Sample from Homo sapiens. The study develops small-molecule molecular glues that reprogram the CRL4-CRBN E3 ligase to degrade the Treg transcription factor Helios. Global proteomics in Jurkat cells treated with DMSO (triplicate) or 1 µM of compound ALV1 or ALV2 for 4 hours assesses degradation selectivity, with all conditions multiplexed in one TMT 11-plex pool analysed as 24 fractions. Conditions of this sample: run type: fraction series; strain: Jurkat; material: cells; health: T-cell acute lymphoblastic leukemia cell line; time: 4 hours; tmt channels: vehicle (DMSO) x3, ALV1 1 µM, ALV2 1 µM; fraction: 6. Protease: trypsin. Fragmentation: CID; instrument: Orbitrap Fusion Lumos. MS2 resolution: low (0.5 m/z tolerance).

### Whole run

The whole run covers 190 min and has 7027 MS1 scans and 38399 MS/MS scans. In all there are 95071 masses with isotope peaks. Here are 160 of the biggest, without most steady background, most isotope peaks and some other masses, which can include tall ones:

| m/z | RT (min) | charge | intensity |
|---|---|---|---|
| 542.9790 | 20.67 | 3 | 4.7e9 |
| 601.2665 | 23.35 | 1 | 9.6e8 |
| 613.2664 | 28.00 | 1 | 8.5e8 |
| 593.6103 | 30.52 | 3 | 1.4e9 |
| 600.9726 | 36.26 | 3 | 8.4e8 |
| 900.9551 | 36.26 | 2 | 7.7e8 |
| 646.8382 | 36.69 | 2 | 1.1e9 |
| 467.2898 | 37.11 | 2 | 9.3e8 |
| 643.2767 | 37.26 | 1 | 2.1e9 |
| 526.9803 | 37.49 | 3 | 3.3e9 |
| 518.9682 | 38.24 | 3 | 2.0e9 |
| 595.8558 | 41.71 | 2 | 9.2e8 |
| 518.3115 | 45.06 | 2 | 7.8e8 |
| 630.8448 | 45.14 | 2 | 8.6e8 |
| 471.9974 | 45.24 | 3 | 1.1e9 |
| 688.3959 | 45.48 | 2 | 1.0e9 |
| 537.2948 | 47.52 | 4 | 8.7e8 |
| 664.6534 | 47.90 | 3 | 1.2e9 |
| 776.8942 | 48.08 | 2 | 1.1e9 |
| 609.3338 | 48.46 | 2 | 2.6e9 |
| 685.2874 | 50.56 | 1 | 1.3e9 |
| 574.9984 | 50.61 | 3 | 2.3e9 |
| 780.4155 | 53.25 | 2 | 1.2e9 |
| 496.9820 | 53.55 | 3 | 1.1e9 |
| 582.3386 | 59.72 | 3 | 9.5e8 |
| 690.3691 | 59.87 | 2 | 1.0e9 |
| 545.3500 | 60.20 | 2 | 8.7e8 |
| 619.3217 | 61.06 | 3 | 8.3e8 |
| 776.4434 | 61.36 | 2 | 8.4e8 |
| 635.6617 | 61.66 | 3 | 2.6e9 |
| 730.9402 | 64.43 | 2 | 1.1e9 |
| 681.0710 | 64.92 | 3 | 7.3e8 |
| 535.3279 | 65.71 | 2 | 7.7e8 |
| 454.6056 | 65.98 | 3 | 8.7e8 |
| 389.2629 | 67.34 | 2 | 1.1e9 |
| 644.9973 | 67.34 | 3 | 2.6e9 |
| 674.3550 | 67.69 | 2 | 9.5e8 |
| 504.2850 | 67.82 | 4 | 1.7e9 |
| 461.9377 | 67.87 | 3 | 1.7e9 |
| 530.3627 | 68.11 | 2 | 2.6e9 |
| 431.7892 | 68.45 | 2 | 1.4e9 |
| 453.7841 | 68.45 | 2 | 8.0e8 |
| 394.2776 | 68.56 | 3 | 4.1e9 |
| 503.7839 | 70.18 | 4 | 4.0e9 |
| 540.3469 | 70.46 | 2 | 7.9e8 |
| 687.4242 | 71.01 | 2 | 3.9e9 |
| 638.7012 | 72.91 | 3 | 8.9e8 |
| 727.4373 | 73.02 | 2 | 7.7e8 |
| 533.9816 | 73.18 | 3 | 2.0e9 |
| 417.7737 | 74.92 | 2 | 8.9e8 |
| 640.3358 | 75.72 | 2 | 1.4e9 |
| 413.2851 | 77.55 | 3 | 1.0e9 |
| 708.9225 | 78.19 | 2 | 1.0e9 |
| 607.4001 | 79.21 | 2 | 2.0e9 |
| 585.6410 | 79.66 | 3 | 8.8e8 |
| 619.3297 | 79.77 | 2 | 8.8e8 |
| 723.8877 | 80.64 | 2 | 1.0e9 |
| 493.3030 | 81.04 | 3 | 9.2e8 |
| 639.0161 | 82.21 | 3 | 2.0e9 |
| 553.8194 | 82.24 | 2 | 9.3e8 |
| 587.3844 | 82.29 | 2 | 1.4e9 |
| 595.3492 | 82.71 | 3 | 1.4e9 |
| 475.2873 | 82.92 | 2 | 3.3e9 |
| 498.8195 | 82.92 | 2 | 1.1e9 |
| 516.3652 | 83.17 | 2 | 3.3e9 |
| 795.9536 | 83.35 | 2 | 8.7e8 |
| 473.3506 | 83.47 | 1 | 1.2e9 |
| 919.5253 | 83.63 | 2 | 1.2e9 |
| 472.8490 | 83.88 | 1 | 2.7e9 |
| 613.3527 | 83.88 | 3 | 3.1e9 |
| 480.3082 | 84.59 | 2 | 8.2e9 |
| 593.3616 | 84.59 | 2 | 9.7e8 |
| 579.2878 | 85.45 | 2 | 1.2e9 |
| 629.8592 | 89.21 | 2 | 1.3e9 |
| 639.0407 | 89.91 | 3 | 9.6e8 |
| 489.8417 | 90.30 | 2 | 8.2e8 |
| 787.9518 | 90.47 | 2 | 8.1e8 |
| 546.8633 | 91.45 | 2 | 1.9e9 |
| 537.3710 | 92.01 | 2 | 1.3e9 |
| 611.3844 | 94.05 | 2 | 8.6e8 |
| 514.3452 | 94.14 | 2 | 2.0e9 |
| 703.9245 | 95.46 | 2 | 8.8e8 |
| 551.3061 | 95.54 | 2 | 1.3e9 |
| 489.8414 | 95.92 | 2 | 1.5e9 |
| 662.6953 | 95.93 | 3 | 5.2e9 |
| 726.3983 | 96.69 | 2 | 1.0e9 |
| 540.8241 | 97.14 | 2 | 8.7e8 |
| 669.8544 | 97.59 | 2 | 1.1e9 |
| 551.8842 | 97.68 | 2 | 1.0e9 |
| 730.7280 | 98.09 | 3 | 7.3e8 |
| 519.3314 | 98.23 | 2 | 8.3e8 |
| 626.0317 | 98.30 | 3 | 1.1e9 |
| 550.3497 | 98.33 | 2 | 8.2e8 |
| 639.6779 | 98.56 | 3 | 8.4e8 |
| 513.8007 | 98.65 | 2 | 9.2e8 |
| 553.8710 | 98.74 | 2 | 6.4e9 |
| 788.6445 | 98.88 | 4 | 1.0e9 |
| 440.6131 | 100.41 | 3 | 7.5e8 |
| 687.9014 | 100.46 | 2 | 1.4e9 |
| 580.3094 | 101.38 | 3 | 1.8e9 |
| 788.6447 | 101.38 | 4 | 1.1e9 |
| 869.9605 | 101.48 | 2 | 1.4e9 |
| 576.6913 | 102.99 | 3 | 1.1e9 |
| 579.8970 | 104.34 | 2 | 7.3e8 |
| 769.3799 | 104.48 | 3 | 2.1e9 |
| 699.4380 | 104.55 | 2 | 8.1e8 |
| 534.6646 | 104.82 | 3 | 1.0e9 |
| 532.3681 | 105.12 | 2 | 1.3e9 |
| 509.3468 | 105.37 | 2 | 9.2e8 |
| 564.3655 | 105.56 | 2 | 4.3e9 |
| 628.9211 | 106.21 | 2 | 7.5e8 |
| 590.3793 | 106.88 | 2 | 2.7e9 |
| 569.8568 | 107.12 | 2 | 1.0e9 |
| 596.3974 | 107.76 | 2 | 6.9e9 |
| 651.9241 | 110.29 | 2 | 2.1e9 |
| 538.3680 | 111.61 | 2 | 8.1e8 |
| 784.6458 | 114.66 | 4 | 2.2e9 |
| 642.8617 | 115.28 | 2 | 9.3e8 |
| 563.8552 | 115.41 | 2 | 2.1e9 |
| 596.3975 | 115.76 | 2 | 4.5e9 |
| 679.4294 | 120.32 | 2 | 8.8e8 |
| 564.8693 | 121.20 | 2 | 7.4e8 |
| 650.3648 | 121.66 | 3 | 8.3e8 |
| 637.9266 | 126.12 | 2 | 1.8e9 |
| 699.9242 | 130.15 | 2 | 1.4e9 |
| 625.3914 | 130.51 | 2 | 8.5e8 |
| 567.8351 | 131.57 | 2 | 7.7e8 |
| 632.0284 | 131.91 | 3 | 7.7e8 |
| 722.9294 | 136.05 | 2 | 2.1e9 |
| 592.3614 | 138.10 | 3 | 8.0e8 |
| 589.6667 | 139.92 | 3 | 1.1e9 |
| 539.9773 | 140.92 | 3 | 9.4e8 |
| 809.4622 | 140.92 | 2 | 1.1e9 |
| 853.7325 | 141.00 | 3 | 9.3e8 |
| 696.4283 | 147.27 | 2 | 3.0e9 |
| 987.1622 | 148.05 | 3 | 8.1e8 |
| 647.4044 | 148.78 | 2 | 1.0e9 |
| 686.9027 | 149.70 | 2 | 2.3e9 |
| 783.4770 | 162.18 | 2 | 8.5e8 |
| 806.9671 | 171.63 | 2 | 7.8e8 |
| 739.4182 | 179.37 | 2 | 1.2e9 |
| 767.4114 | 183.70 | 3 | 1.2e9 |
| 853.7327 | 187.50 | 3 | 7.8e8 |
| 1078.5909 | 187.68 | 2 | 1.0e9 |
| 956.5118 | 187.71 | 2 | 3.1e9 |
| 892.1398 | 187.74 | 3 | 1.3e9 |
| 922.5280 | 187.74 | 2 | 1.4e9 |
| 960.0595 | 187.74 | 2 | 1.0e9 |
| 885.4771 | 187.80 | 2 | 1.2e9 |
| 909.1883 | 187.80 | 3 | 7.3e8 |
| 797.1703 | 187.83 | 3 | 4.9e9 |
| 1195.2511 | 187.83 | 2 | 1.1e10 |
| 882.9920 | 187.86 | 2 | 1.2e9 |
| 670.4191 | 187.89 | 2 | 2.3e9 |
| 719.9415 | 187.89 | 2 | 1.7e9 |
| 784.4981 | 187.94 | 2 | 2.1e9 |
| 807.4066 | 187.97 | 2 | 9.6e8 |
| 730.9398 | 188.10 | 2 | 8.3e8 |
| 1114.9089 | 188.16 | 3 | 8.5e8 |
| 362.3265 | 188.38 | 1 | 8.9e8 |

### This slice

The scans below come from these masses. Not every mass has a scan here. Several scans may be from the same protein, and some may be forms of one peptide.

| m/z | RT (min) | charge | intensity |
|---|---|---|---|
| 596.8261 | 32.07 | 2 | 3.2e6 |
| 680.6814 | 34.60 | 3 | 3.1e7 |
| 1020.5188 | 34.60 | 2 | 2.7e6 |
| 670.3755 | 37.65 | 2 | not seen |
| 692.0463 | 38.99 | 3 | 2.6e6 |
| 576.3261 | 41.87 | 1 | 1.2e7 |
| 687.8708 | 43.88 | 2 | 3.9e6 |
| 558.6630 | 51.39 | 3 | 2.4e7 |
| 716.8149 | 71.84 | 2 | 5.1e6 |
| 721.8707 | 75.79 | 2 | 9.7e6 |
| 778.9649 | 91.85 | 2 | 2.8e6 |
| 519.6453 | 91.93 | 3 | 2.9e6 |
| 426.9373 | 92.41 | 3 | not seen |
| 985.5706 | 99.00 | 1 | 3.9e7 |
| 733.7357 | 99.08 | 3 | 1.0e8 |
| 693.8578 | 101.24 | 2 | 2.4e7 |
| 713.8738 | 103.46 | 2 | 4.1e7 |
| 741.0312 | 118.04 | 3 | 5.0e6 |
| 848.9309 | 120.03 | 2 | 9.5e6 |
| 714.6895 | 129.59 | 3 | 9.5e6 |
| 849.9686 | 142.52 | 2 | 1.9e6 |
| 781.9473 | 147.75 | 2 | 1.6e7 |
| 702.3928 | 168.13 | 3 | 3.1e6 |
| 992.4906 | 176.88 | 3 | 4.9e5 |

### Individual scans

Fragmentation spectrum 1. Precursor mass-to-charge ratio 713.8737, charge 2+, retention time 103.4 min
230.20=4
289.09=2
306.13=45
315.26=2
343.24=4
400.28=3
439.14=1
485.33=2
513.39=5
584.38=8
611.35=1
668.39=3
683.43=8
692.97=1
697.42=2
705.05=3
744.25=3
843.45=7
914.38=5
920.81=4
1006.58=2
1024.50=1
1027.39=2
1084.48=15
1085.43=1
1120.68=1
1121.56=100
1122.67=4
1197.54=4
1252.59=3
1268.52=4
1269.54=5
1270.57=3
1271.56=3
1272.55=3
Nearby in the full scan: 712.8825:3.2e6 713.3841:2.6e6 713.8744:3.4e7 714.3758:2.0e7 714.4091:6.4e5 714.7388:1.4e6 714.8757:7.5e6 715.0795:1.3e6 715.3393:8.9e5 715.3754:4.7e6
Sequence: (+229.16)-IGLAVC(+57.02)YDMR
Posterior probability: 99%
Source protein: Deaminated glutathione amidase (NIT1, Q86X76)
Fragment matches: y2 306.13; y5 744.25; y7 914.38; y8 1027.39; y9 1084.48; b1 343.24; b2 400.28; b3 513.39; b5 683.43; b6 843.45; b7 1006.58; b8 1121.56; b9 1252.59; y2-NH3 289.09; a1 315.26; a3 485.33; prec-H2O^2 705.05; y9 M+1 1085.43; b8 M+1 1122.67

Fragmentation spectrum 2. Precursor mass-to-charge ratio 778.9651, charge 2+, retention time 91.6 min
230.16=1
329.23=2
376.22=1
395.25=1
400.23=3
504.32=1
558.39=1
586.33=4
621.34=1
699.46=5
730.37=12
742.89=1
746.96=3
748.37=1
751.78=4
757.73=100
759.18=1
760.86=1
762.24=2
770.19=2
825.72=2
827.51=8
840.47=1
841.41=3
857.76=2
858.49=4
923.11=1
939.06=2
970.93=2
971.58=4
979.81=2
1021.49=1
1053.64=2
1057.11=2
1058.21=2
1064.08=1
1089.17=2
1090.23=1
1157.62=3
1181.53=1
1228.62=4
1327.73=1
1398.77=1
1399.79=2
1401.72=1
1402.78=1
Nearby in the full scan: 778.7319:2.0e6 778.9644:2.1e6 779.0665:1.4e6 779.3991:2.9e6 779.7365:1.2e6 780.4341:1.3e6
Sequence: (+229.16)-VAWIQPEQK(+229.16)
Posterior probability: 99%
Source protein: Terminal nucleotidyltransferase 4A (TENT4A, Q5XG87)
Fragment matches: y2 504.32; y4 730.37; y5 858.49; y6 971.58; y7 1157.62; y8 1228.62; b2 400.23; b3 586.33; b4 699.46; b5 827.51; b7 1053.64; y5-NH3 841.41; a3 558.39; prec-H2O^2 770.19

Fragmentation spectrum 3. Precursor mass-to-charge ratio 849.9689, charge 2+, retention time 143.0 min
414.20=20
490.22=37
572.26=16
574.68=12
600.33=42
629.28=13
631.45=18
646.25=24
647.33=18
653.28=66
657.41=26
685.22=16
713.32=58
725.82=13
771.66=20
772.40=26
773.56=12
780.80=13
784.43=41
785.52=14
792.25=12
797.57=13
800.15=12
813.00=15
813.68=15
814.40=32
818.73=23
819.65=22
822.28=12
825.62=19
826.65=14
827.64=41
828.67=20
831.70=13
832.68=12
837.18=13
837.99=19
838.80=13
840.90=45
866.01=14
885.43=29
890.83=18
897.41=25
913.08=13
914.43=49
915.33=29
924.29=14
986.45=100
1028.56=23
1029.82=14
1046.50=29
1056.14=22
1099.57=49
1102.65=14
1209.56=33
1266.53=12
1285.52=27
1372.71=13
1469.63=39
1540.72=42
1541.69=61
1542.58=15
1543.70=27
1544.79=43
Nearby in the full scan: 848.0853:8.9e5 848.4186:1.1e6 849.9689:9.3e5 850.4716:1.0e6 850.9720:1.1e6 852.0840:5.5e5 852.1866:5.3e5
Sequence: (+229.16)-PSWITTMYGGK(+229.16)
Posterior probability: 99%
Source protein: Lysosomal Pro-X carboxypeptidase (PRCP, P42785)
Fragment matches: y3 490.22; y4 653.28; y5 784.43; y6 885.43; y7 986.45; y8 1099.57; y9 1285.52; y10 1372.71; b2 414.20; b3 600.33; b4 713.32; b5 814.40; b7 1046.50; b8 1209.56; b9 1266.53; b6-H2O 897.41; b7-H2O 1028.56; a3 572.26; prec-H2O^2 840.90; y5 M+1 785.52

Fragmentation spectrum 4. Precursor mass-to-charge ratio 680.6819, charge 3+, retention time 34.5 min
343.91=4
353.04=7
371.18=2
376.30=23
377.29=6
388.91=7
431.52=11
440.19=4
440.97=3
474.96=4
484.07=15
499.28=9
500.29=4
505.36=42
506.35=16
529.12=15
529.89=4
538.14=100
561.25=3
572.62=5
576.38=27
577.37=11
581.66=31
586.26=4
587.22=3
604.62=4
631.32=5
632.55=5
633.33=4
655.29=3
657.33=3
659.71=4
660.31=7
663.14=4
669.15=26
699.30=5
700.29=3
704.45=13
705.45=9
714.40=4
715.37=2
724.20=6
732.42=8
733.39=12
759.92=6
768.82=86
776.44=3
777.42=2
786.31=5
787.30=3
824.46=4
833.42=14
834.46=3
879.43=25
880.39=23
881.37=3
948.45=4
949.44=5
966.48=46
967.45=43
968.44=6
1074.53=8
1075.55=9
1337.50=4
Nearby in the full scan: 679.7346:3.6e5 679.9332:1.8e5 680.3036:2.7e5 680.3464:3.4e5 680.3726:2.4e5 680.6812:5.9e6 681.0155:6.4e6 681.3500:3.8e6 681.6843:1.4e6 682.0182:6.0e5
Sequence: (+229.16)-SQDATFSPGSEQAEK(+229.16)
Posterior probability: 99%
Source protein: Zinc finger C3HC-type protein 1 (ZC3HC1, Q86WB0)
Fragment matches: y1 376.30; y2 505.36; y3 576.38; y4 704.45; y5 833.42; y8 1074.53; y8^2 538.14; y9^2 581.66; b4 631.32; b5 732.42; b6 879.43; b7 966.48; b7^2 484.07; b11^2 669.15; b13^2 768.82; b5-H2O 714.40; b7-H2O 948.45; b7-NH3 949.44; y1 M+1 377.29; y2 M+1 506.35; y3 M+1 577.37; y5 M+1 834.46

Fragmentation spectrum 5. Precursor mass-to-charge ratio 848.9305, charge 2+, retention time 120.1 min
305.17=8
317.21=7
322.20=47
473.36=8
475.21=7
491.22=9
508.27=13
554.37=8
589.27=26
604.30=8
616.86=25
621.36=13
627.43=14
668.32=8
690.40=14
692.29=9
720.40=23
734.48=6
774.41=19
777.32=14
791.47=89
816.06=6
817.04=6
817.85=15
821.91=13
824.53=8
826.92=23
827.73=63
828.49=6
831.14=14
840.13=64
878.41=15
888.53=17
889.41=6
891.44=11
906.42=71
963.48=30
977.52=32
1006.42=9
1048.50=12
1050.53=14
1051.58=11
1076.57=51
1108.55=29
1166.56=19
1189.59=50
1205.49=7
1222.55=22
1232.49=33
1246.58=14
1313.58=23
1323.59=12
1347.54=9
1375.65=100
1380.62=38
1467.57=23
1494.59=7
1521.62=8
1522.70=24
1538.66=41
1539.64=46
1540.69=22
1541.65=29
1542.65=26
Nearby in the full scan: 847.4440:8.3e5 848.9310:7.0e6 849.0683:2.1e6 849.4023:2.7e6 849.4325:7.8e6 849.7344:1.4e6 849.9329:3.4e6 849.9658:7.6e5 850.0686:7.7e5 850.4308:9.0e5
Sequence: (+229.16)-SGTNMGEGLLGEFR
Posterior probability: 99%
Source protein: Diacylglycerol kinase epsilon (DGKE, P52429)
Fragment matches: y2 322.20; y4 508.27; y5 621.36; y6 734.48; y7 791.47; y9 977.52; y10 1108.55; y11 1222.55; y12 1323.59; y13 1380.62; b1 317.21; b3 475.21; b4 589.27; b5 720.40; b6 777.32; b7 906.42; b8 963.48; b9 1076.57; b10 1189.59; b11 1246.58; b12 1375.65; b13 1522.70; y2-NH3 305.17; y4-NH3 491.22; y5-NH3 604.30; y7-NH3 774.41; y11-NH3 1205.49; a5 692.29; a7 878.41; a9 1048.50; prec-H2O^2 840.13

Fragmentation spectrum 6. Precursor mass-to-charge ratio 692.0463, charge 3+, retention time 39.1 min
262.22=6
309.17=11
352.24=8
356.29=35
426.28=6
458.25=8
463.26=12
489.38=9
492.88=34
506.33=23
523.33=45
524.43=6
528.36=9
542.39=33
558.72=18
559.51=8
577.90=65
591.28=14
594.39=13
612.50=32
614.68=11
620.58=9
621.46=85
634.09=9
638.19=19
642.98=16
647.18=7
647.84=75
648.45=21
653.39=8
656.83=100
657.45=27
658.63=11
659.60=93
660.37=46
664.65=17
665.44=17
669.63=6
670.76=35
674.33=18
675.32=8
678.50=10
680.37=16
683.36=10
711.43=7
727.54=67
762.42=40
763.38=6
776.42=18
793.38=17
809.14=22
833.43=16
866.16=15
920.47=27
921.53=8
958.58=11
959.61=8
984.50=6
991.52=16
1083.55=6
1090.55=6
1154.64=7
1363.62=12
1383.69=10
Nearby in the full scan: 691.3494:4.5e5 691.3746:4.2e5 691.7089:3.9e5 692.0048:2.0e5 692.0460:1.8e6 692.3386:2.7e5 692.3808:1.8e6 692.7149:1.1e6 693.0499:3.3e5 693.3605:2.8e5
Sequence: (+229.16)-LRPDGSEVASAAPAPGPPR
Posterior probability: 99%
Source protein: E3 ubiquitin-protein ligase MIB2 (MIB2, Q96AX9)
Fragment matches: y4 426.28; y5 523.33; y5^2 262.22; y6 594.39; y8 762.42; y9 833.43; y10 920.47; y11 991.52; y12 1090.55; y15 1363.62; b4 711.43; b4^2 356.29; b7 984.50; b7^2 492.88; b8 1083.55; b8^2 542.39; b9 1154.64; b9^2 577.90; b10^2 621.46; b11^2 656.83; b12 1383.69; b14^2 776.42; y3-NH3 352.24; y5-NH3 506.33; y7-NH3 674.33; b10-H2O^2 612.50; b11-H2O^2 647.84; b12-H2O^2 or a4 683.36; y5 M+1 524.43; y7-NH3 M+1 675.32; y8 M+1 763.38; y10 M+1 921.53

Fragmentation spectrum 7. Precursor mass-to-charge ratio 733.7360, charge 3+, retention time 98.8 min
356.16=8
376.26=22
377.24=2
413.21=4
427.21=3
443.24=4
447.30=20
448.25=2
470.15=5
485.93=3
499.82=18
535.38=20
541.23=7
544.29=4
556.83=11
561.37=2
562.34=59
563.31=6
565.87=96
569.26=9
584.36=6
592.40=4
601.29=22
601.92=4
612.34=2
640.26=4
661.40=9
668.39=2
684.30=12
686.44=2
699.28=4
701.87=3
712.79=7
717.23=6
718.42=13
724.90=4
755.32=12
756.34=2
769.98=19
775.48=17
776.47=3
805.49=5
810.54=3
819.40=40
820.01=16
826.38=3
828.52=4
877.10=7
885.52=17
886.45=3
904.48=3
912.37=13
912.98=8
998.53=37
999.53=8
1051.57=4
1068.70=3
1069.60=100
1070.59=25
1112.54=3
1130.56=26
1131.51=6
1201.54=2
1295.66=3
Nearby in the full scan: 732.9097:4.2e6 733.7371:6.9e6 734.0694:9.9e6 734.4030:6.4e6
Sequence: (+229.16)-QLIDEGIAPEEGGVDAK(+229.16)
Posterior probability: 99%
Source protein: Zinc finger C3HC-type protein 1 (ZC3HC1, Q86WB0)
Fragment matches: y1 376.26; y2 447.30; y3 562.34; y4 661.40; y5 718.42; y6 775.48; y7 904.48; y9 1130.56; y9^2 565.87; y10 1201.54; y10^2 601.29; b3 584.36; b4 699.28; b5 828.52; b6 885.52; b7 998.53; b7^2 499.82; b8 1069.60; b8^2 535.38; b10 1295.66; b13^2 769.98; b14^2 819.40; b15^2 877.10; b16^2 912.37; y3-H2O 544.29; y9-H2O 1112.54; y9-H2O^2 556.83; b8-H2O 1051.57; y1 M+1 377.24; y2 M+1 448.25; y3 M+1 563.31; y6 M+1 776.47; b7 M+1 999.53; b8 M+1 1070.59; y9 M+1 1131.51

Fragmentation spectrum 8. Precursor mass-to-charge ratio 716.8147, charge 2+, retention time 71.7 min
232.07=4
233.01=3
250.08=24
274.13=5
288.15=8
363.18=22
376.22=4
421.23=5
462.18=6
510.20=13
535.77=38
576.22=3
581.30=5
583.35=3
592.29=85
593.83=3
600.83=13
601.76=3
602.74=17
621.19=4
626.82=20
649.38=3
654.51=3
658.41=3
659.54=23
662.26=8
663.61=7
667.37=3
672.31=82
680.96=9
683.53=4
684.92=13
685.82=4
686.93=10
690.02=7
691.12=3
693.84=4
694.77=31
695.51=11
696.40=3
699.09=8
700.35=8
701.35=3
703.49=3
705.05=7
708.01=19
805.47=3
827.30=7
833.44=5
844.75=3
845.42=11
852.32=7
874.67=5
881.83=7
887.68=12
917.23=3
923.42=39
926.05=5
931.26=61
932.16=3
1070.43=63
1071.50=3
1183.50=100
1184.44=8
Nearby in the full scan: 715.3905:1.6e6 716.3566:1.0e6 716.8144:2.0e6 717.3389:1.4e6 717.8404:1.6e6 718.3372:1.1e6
Sequence: (+229.16)-C(+57.02)SSC(+57.02)QAFLC(+57.02)A
Posterior probability: 85%
Source protein: Zinc finger C3HC-type protein 1 (ZC3HC1, Q86WB0)
Fragment matches: y2 250.08; y3 363.18; y4 510.20; y5 581.30; b6 923.42; b7 1070.43; b8 1183.50; y2-H2O 232.07; prec-H2O^2 708.01; b7 M+1 1071.50; b8 M+1 1184.44

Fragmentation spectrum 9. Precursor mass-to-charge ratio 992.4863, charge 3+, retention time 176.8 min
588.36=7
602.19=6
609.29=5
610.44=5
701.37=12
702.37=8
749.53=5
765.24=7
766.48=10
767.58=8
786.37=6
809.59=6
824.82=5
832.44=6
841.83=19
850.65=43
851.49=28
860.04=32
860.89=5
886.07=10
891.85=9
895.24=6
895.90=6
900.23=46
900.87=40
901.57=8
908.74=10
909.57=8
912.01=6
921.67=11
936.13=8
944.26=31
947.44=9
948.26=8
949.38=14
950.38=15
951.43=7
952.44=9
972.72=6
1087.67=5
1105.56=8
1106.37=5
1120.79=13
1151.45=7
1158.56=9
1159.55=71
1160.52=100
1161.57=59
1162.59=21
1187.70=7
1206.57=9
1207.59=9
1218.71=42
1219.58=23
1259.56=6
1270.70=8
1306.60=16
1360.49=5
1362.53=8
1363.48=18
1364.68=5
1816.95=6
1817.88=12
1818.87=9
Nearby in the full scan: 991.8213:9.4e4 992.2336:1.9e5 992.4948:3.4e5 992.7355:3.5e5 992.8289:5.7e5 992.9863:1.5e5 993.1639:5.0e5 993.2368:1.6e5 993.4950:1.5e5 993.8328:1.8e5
Sequence: no reliable match

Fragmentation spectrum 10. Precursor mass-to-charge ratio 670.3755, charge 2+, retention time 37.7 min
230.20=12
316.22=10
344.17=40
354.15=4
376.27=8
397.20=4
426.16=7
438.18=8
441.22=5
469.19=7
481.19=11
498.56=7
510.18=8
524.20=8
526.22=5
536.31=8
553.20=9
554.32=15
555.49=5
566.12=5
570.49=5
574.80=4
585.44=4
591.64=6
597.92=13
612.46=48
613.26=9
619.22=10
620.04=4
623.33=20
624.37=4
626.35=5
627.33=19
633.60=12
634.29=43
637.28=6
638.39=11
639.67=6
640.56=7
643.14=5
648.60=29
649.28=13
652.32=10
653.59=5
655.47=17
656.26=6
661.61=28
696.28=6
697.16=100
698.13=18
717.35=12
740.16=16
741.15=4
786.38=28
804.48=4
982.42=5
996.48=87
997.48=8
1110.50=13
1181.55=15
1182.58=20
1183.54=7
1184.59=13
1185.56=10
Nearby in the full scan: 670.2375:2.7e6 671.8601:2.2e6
Sequence: (+229.16)-NPIYSC(+57.02)K(+229.16)
Posterior probability: 99%
Source protein: Cytoplasmic polyadenylation element-binding protein 1 (CPEB1, Q9BZB8)
Fragment matches: y1 376.27; y3 623.33; y4 786.38; y6 996.48; b1 344.17; b2 441.22; b3 554.32; b4 717.35; b5 804.48; a1 316.22; prec-H2O^2 661.61; b3 M+1 555.49; y3 M+1 624.37; y6 M+1 997.48

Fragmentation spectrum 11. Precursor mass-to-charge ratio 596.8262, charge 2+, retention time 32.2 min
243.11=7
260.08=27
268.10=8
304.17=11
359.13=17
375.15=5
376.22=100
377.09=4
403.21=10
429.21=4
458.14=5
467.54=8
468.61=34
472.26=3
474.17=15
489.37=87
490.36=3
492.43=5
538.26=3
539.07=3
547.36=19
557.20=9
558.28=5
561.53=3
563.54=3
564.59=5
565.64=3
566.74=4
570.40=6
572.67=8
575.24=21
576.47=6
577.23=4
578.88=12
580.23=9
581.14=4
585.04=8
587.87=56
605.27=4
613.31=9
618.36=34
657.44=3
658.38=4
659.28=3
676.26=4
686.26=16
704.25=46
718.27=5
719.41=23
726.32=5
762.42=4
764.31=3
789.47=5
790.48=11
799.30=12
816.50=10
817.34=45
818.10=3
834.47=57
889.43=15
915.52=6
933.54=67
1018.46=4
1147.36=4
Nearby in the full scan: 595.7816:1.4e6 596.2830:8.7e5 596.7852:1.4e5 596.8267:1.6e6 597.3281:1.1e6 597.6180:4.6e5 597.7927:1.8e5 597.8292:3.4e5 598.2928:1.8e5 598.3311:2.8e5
Sequence: VC(+57.02)VDTEIK(+229.16)
Posterior probability: 99%
Source protein: tRNA pseudouridine(38/39) synthase (PUS3, Q9BZE2)
Fragment matches: y1 376.22; y2 489.37; y3 618.36; y4 719.41; y5 834.47; y6 933.54; y7^2 547.36; b2 260.08; b3 359.13; b4 474.17; b5 575.24; b6 704.25; b7 817.34; y2-NH3 472.26; y5-H2O 816.50; y6-H2O 915.52; b5-H2O 557.20; b6-H2O 686.26; b7-H2O 799.30; a6 676.26; prec-H2O^2 587.87; y1 M+1 377.09; y2 M+1 490.36

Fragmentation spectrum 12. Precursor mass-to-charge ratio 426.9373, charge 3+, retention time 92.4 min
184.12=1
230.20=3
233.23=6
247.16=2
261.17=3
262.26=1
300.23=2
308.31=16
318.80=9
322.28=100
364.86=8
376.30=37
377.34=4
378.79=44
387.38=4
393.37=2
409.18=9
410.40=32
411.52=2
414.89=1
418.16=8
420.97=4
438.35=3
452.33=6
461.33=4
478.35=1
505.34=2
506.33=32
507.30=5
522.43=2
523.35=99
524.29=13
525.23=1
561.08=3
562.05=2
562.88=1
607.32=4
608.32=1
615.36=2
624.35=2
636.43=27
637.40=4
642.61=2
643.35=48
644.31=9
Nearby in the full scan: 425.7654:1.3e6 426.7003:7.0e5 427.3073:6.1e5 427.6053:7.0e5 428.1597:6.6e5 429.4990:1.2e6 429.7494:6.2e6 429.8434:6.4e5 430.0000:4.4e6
Sequence: (+229.16)-GAERIFK(+229.16)
Posterior probability: 85%
Source protein: Heat shock transcription factor, X-linked member 3 (HSFX3, A0A1B0GWH4) (or a close relative)
Fragment matches: y1 376.30; y2 523.35; y3 636.43; y3^2 318.80; y5^2 461.33; y5^3 308.31; b4 643.35; b4^2 322.28; b5^2 378.79; y1 M+1 377.34; y2 M+1 524.29; y3 M+1 637.40; b4 M+1 644.31

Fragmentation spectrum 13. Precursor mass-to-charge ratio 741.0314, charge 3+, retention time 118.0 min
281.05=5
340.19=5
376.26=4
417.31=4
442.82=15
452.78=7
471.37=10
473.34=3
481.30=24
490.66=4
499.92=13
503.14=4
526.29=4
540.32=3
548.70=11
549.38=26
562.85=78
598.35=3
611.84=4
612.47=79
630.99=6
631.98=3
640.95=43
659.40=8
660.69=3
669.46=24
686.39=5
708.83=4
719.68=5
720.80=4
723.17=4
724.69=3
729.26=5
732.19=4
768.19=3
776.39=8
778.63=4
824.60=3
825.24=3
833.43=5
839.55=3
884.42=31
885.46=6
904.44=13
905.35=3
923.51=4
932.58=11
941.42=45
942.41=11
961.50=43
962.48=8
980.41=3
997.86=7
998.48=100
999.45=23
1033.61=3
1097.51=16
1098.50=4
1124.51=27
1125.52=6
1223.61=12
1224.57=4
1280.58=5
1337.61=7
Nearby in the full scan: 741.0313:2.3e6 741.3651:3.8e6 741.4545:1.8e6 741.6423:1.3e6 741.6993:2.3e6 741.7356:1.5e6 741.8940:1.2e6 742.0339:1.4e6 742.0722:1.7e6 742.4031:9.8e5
Sequence: (+229.16)-IC(+57.02)C(+57.02)IGAGYVGGPTC(+57.02)SVIAH
Posterior probability: 99%
Source protein: UDP-glucose 6-dehydrogenase (UGDH, O60701)
Fragment matches: y3 340.19; y5 526.29; y6 686.39; y8 884.42; y8^2 442.82; y9^2 471.37; y10 998.48; y10^2 499.92; y11 1097.51; y11^2 549.38; y12^2 630.99; y13^2 659.40; b2 503.14; b4 776.39; b5 833.43; b6 904.44; b7 961.50; b7^2 481.30; b8 1124.51; b8^2 562.85; b9 1223.61; b9^2 612.47; b10 1280.58; b10^2 640.95; b11 1337.61; b11^2 669.46; b18^2 1033.61; y10-H2O 980.41; b12-H2O^2 708.83; b16-H2O^2 932.58; y9 or b16^2 941.42; y8 M+1 885.46; b6 M+1 905.35; b7 M+1 962.48; y10 M+1 999.45; y11 M+1 1098.50; b8 M+1 1125.52; b9 M+1 1224.57

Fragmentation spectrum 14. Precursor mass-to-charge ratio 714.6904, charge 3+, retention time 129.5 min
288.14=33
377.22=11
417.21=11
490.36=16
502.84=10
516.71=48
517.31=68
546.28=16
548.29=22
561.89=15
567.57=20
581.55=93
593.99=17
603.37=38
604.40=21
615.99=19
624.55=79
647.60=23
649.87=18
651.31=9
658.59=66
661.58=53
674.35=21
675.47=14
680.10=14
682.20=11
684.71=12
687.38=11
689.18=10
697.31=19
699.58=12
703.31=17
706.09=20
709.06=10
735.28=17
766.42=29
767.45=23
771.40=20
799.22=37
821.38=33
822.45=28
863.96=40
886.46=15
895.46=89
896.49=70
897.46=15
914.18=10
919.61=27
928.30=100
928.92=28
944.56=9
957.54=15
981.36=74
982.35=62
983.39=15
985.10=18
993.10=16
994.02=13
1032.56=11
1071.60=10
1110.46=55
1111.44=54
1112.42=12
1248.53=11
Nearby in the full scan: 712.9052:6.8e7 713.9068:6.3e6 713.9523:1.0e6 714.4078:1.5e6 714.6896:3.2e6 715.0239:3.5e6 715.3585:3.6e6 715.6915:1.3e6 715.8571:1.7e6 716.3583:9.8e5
Sequence: (+229.16)-FLIYEHEC(+57.02)FQEELR
Posterior probability: 99%
Source protein: INO80 complex subunit E (INO80E, Q8NBZ0)
Fragment matches: y2 288.14; y3 417.21; y4 546.28; y5 674.35; y6 821.38; y7 981.36; y8 1110.46; y9^2 624.55; b1 377.22; b2 490.36; b3 603.37; b4 766.42; b5 895.46; b6 1032.56; b6^2 516.71; b7^2 581.55; b8^2 661.58; b9^2 735.28; b10^2 799.22; b12^2 928.30

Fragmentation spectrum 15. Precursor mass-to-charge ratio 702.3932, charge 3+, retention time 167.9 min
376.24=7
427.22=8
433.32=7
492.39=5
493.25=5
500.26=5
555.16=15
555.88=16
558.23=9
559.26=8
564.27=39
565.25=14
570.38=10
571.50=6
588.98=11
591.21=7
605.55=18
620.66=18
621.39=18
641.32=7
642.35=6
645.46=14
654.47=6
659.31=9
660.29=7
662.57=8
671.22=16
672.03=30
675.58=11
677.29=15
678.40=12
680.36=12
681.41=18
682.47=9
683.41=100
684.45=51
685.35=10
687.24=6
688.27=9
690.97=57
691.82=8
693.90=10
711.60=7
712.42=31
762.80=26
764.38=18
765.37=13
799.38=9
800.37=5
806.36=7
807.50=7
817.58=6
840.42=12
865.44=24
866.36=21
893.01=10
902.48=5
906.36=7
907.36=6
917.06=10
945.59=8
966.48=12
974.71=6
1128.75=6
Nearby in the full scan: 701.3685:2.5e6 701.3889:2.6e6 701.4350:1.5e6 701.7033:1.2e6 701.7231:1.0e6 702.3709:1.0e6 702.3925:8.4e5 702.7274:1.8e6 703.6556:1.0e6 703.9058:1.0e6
Sequence: (+229.16)-NLIIPPSYLTSINQM(+15.99)R
Posterior probability: 90%
Source protein: Diacylglycerol kinase epsilon (DGKE, P52429)
Fragment matches: y4 564.27; y5 677.29; y6 764.38; y7 865.44; b3 570.38; b4 683.41; b14^2 893.01; y5-H2O 659.31; y11-H2O^2 654.47; b10-H2O^2 662.57; y4 M+1 565.25; b4 M+1 684.45

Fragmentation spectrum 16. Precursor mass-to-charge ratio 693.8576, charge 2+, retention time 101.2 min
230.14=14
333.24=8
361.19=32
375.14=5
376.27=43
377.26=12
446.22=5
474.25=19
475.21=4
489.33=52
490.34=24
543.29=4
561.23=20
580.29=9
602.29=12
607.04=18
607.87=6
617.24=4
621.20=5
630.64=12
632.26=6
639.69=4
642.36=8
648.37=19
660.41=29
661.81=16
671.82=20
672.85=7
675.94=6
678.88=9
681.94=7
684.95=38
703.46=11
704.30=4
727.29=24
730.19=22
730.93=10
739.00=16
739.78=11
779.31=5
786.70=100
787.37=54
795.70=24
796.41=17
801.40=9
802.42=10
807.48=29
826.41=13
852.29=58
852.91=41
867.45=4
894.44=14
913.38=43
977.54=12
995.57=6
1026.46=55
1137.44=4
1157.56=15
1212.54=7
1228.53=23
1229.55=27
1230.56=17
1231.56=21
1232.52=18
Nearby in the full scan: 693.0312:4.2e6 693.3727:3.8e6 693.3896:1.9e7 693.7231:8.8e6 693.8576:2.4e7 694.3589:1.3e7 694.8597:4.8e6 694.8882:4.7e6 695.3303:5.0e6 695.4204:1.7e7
Sequence: (+229.16)-MLSVFSTC(+57.02)GR
Posterior probability: 99%
Source protein: Protein HIRA (HIRA, P54198)
Fragment matches: y5 580.29; y6 727.29; y7 826.41; y8 913.38; y9 1026.46; b1 361.19; b2 474.25; b3 561.23; b4 660.41; b5 807.48; b6 894.44; b7 995.57; b9 1212.54; y3-NH3 375.14; b3-H2O 543.29; b4-H2O 642.36; b7-H2O 977.54; b8-H2O 1137.44; a1 333.24; a2 446.22; a4 632.26; prec-H2O^2 684.95

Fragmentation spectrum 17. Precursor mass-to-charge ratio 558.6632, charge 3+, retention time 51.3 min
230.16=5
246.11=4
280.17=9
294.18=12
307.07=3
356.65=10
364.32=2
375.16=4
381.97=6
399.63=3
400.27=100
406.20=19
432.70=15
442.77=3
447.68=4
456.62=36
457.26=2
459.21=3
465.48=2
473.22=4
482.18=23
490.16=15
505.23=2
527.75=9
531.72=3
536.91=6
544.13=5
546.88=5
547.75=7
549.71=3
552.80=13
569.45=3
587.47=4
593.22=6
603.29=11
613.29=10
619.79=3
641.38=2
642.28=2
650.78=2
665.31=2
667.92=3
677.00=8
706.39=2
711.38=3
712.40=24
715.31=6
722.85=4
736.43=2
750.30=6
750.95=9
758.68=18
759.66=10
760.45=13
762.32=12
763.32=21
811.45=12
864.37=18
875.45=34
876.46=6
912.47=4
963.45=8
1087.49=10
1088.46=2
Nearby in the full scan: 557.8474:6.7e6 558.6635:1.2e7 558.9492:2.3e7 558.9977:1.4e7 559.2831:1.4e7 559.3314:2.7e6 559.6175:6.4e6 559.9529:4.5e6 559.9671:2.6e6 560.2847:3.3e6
Sequence: (+229.16)-K(+229.16)PDLPQTNFR
Posterior probability: 99%
Source protein: RING-type E3 ubiquitin-protein ligase PPIL2 (PPIL2, Q13356)
Fragment matches: y5 665.31; y6 762.32; y7 875.45; y9 1087.49; b1 587.47; b1^2 294.18; b3^2 400.27; b4 912.47; b4^2 456.62; b6^2 569.45; b7^2 619.79; b8^2 677.00; b9^2 750.30; prec-H2O^3 552.80; y7 M+1 876.46; y9 M+1 1088.46

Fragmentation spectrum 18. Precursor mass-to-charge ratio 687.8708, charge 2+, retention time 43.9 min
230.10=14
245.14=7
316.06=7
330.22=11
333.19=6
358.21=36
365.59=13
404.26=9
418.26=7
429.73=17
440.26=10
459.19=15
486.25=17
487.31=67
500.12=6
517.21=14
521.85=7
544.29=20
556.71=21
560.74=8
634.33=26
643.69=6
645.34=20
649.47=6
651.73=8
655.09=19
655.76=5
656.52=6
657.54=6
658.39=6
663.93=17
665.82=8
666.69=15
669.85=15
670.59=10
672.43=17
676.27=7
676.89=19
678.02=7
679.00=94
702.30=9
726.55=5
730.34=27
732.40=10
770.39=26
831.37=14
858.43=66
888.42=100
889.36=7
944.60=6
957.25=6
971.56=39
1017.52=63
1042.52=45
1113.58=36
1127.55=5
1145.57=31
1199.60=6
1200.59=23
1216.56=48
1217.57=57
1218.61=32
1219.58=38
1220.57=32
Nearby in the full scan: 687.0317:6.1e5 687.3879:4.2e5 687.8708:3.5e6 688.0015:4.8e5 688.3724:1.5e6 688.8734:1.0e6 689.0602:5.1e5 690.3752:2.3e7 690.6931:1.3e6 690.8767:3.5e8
Sequence: (+229.16)-QEGWQLAASR
Posterior probability: 99%
Source protein: Decapping and exoribonuclease protein (DXO, O77932)
Fragment matches: y3 333.19; y4 404.26; y5 517.21; y6 645.34; y7 831.37; y8 888.42; y9 1017.52; b1 358.21; b2 487.31; b3 544.29; b4 730.34; b5 858.43; b6 971.56; b7 1042.52; b8 1113.58; b9 1200.59; y2-NH3 245.14; y3-NH3 316.06; a1 330.22; a2 459.19; a4 702.30; prec-H2O^2 679.00; y8 M+1 889.36

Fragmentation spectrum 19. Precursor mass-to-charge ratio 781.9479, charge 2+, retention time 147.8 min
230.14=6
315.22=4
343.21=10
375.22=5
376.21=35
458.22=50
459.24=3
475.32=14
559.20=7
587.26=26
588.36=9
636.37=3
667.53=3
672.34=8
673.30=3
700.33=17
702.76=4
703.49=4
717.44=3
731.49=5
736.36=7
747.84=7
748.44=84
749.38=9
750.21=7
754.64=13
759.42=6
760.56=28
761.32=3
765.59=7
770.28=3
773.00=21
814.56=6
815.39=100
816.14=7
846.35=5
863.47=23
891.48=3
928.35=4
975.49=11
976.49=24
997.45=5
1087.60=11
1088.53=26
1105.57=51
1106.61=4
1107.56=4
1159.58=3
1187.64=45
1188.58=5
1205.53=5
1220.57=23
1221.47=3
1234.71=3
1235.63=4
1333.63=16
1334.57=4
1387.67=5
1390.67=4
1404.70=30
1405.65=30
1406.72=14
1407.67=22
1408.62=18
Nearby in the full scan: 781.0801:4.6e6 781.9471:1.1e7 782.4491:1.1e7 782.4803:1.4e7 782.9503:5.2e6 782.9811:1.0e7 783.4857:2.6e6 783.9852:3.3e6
Sequence: (+229.16)-LDELDC(+57.02)LVK(+229.16)
Posterior probability: 99%
Source protein: Pantothenate kinase 3 (PANK3, Q9H999)
Fragment matches: y1 376.21; y2 475.32; y3 588.36; y4 748.44; y5 863.47; y6 976.49; y7 1105.57; y8 1220.57; b1 343.21; b2 458.22; b3 587.26; b4 700.33; b5 815.39; b6 975.49; b7 1088.53; b8 1187.64; y4-NH3 731.49; y5-NH3 846.35; y7-H2O 1087.60; a1 315.22; a3 559.20; a4 672.34; a8 1159.58; prec-H2O^2 773.00; b2 M+1 459.24; y4 M+1 749.38; y7 M+1 1106.61; b8 M+1 1188.58; y8 M+1 1221.47

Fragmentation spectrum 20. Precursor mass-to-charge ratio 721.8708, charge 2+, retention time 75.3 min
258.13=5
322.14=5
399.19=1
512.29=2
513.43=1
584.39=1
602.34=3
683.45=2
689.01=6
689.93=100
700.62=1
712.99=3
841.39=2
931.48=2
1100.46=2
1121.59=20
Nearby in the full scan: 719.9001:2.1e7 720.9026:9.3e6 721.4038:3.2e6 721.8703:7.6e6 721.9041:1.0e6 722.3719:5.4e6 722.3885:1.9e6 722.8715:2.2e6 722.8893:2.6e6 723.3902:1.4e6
Compared with scan 1, this peptide measures about 15.99 Da heavier. Recurring here: scan 1's b5 and b8. Moved by the same mass: scan 1's y2 to 322.14.
Sequence: (+229.16)-IGLAVC(+57.02)YDM(+15.99)R
Posterior probability: 99%
Source protein: Deaminated glutathione amidase (NIT1, Q86X76)
Fragment matches: y2 322.14; b4 584.39; b5 683.45; b8 1121.59; y6-H2O 841.39; prec-H2O^2 712.99

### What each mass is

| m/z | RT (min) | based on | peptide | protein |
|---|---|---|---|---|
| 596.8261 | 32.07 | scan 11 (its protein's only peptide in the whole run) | VC(+57.02)VDTEIK(+229.16) | PUS3 (rests on one peptide) |
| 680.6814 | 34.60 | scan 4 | (+229.16)-SQDATFSPGSEQAEK(+229.16) | ZC3HC1 |
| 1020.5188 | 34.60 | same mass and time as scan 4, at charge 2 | (+229.16)-SQDATFSPGSEQAEK(+229.16) | ZC3HC1 |
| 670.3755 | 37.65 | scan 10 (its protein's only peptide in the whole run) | (+229.16)-NPIYSC(+57.02)K(+229.16) | CPEB1 (rests on one peptide) |
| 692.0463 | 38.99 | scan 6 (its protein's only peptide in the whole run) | (+229.16)-LRPDGSEVASAAPAPGPPR | MIB2 (rests on one peptide) |
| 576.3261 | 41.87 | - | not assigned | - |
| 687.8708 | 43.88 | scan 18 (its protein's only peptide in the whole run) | (+229.16)-QEGWQLAASR | DXO (rests on one peptide) |
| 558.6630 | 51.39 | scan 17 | (+229.16)-K(+229.16)PDLPQTNFR | PPIL2 |
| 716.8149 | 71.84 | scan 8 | (+229.16)-C(+57.02)SSC(+57.02)QAFLC(+57.02)A | ZC3HC1 |
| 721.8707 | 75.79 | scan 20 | (+229.16)-IGLAVC(+57.02)YDM(+15.99)R | NIT1 |
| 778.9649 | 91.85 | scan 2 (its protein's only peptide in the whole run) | (+229.16)-VAWIQPEQK(+229.16) | TENT4A (rests on one peptide) |
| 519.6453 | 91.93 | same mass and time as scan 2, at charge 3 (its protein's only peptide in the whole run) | (+229.16)-VAWIQPEQK(+229.16) | TENT4A (rests on one peptide) |
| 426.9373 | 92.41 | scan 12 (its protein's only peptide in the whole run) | (+229.16)-GAERIFK(+229.16) | HSFX3 (or a close relative) (rests on one peptide) |
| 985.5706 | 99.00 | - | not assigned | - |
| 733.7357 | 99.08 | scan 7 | (+229.16)-QLIDEGIAPEEGGVDAK(+229.16) | ZC3HC1 |
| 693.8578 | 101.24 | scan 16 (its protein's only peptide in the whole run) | (+229.16)-MLSVFSTC(+57.02)GR | HIRA (rests on one peptide) |
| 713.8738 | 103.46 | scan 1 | (+229.16)-IGLAVC(+57.02)YDMR | NIT1 |
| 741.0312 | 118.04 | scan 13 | (+229.16)-IC(+57.02)C(+57.02)IGAGYVGGPTC(+57.02)SVIAH | UGDH |
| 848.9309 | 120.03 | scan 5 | (+229.16)-SGTNMGEGLLGEFR | DGKE |
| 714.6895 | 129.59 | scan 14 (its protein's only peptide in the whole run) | (+229.16)-FLIYEHEC(+57.02)FQEELR | INO80E (rests on one peptide) |
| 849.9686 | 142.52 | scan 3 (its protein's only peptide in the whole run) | (+229.16)-PSWITTMYGGK(+229.16) | PRCP (rests on one peptide) |
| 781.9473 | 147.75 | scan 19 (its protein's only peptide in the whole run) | (+229.16)-LDELDC(+57.02)LVK(+229.16) | PANK3 (rests on one peptide) |
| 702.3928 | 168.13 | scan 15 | (+229.16)-NLIIPPSYLTSINQM(+15.99)R | DGKE |
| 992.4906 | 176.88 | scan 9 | not assigned | - |

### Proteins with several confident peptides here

- Scans 4, 7 and 8: 3 peptides of Zinc finger C3HC-type protein 1 (ZC3HC1, Q86WB0). These scans cover residues 34-50, 117-126 and 329-343 of its 502 residues.
- Scans 5 and 15: 2 peptides of Diacylglycerol kinase epsilon (DGKE, P52429). These scans cover residues 184-199 and 228-241 of its 567 residues.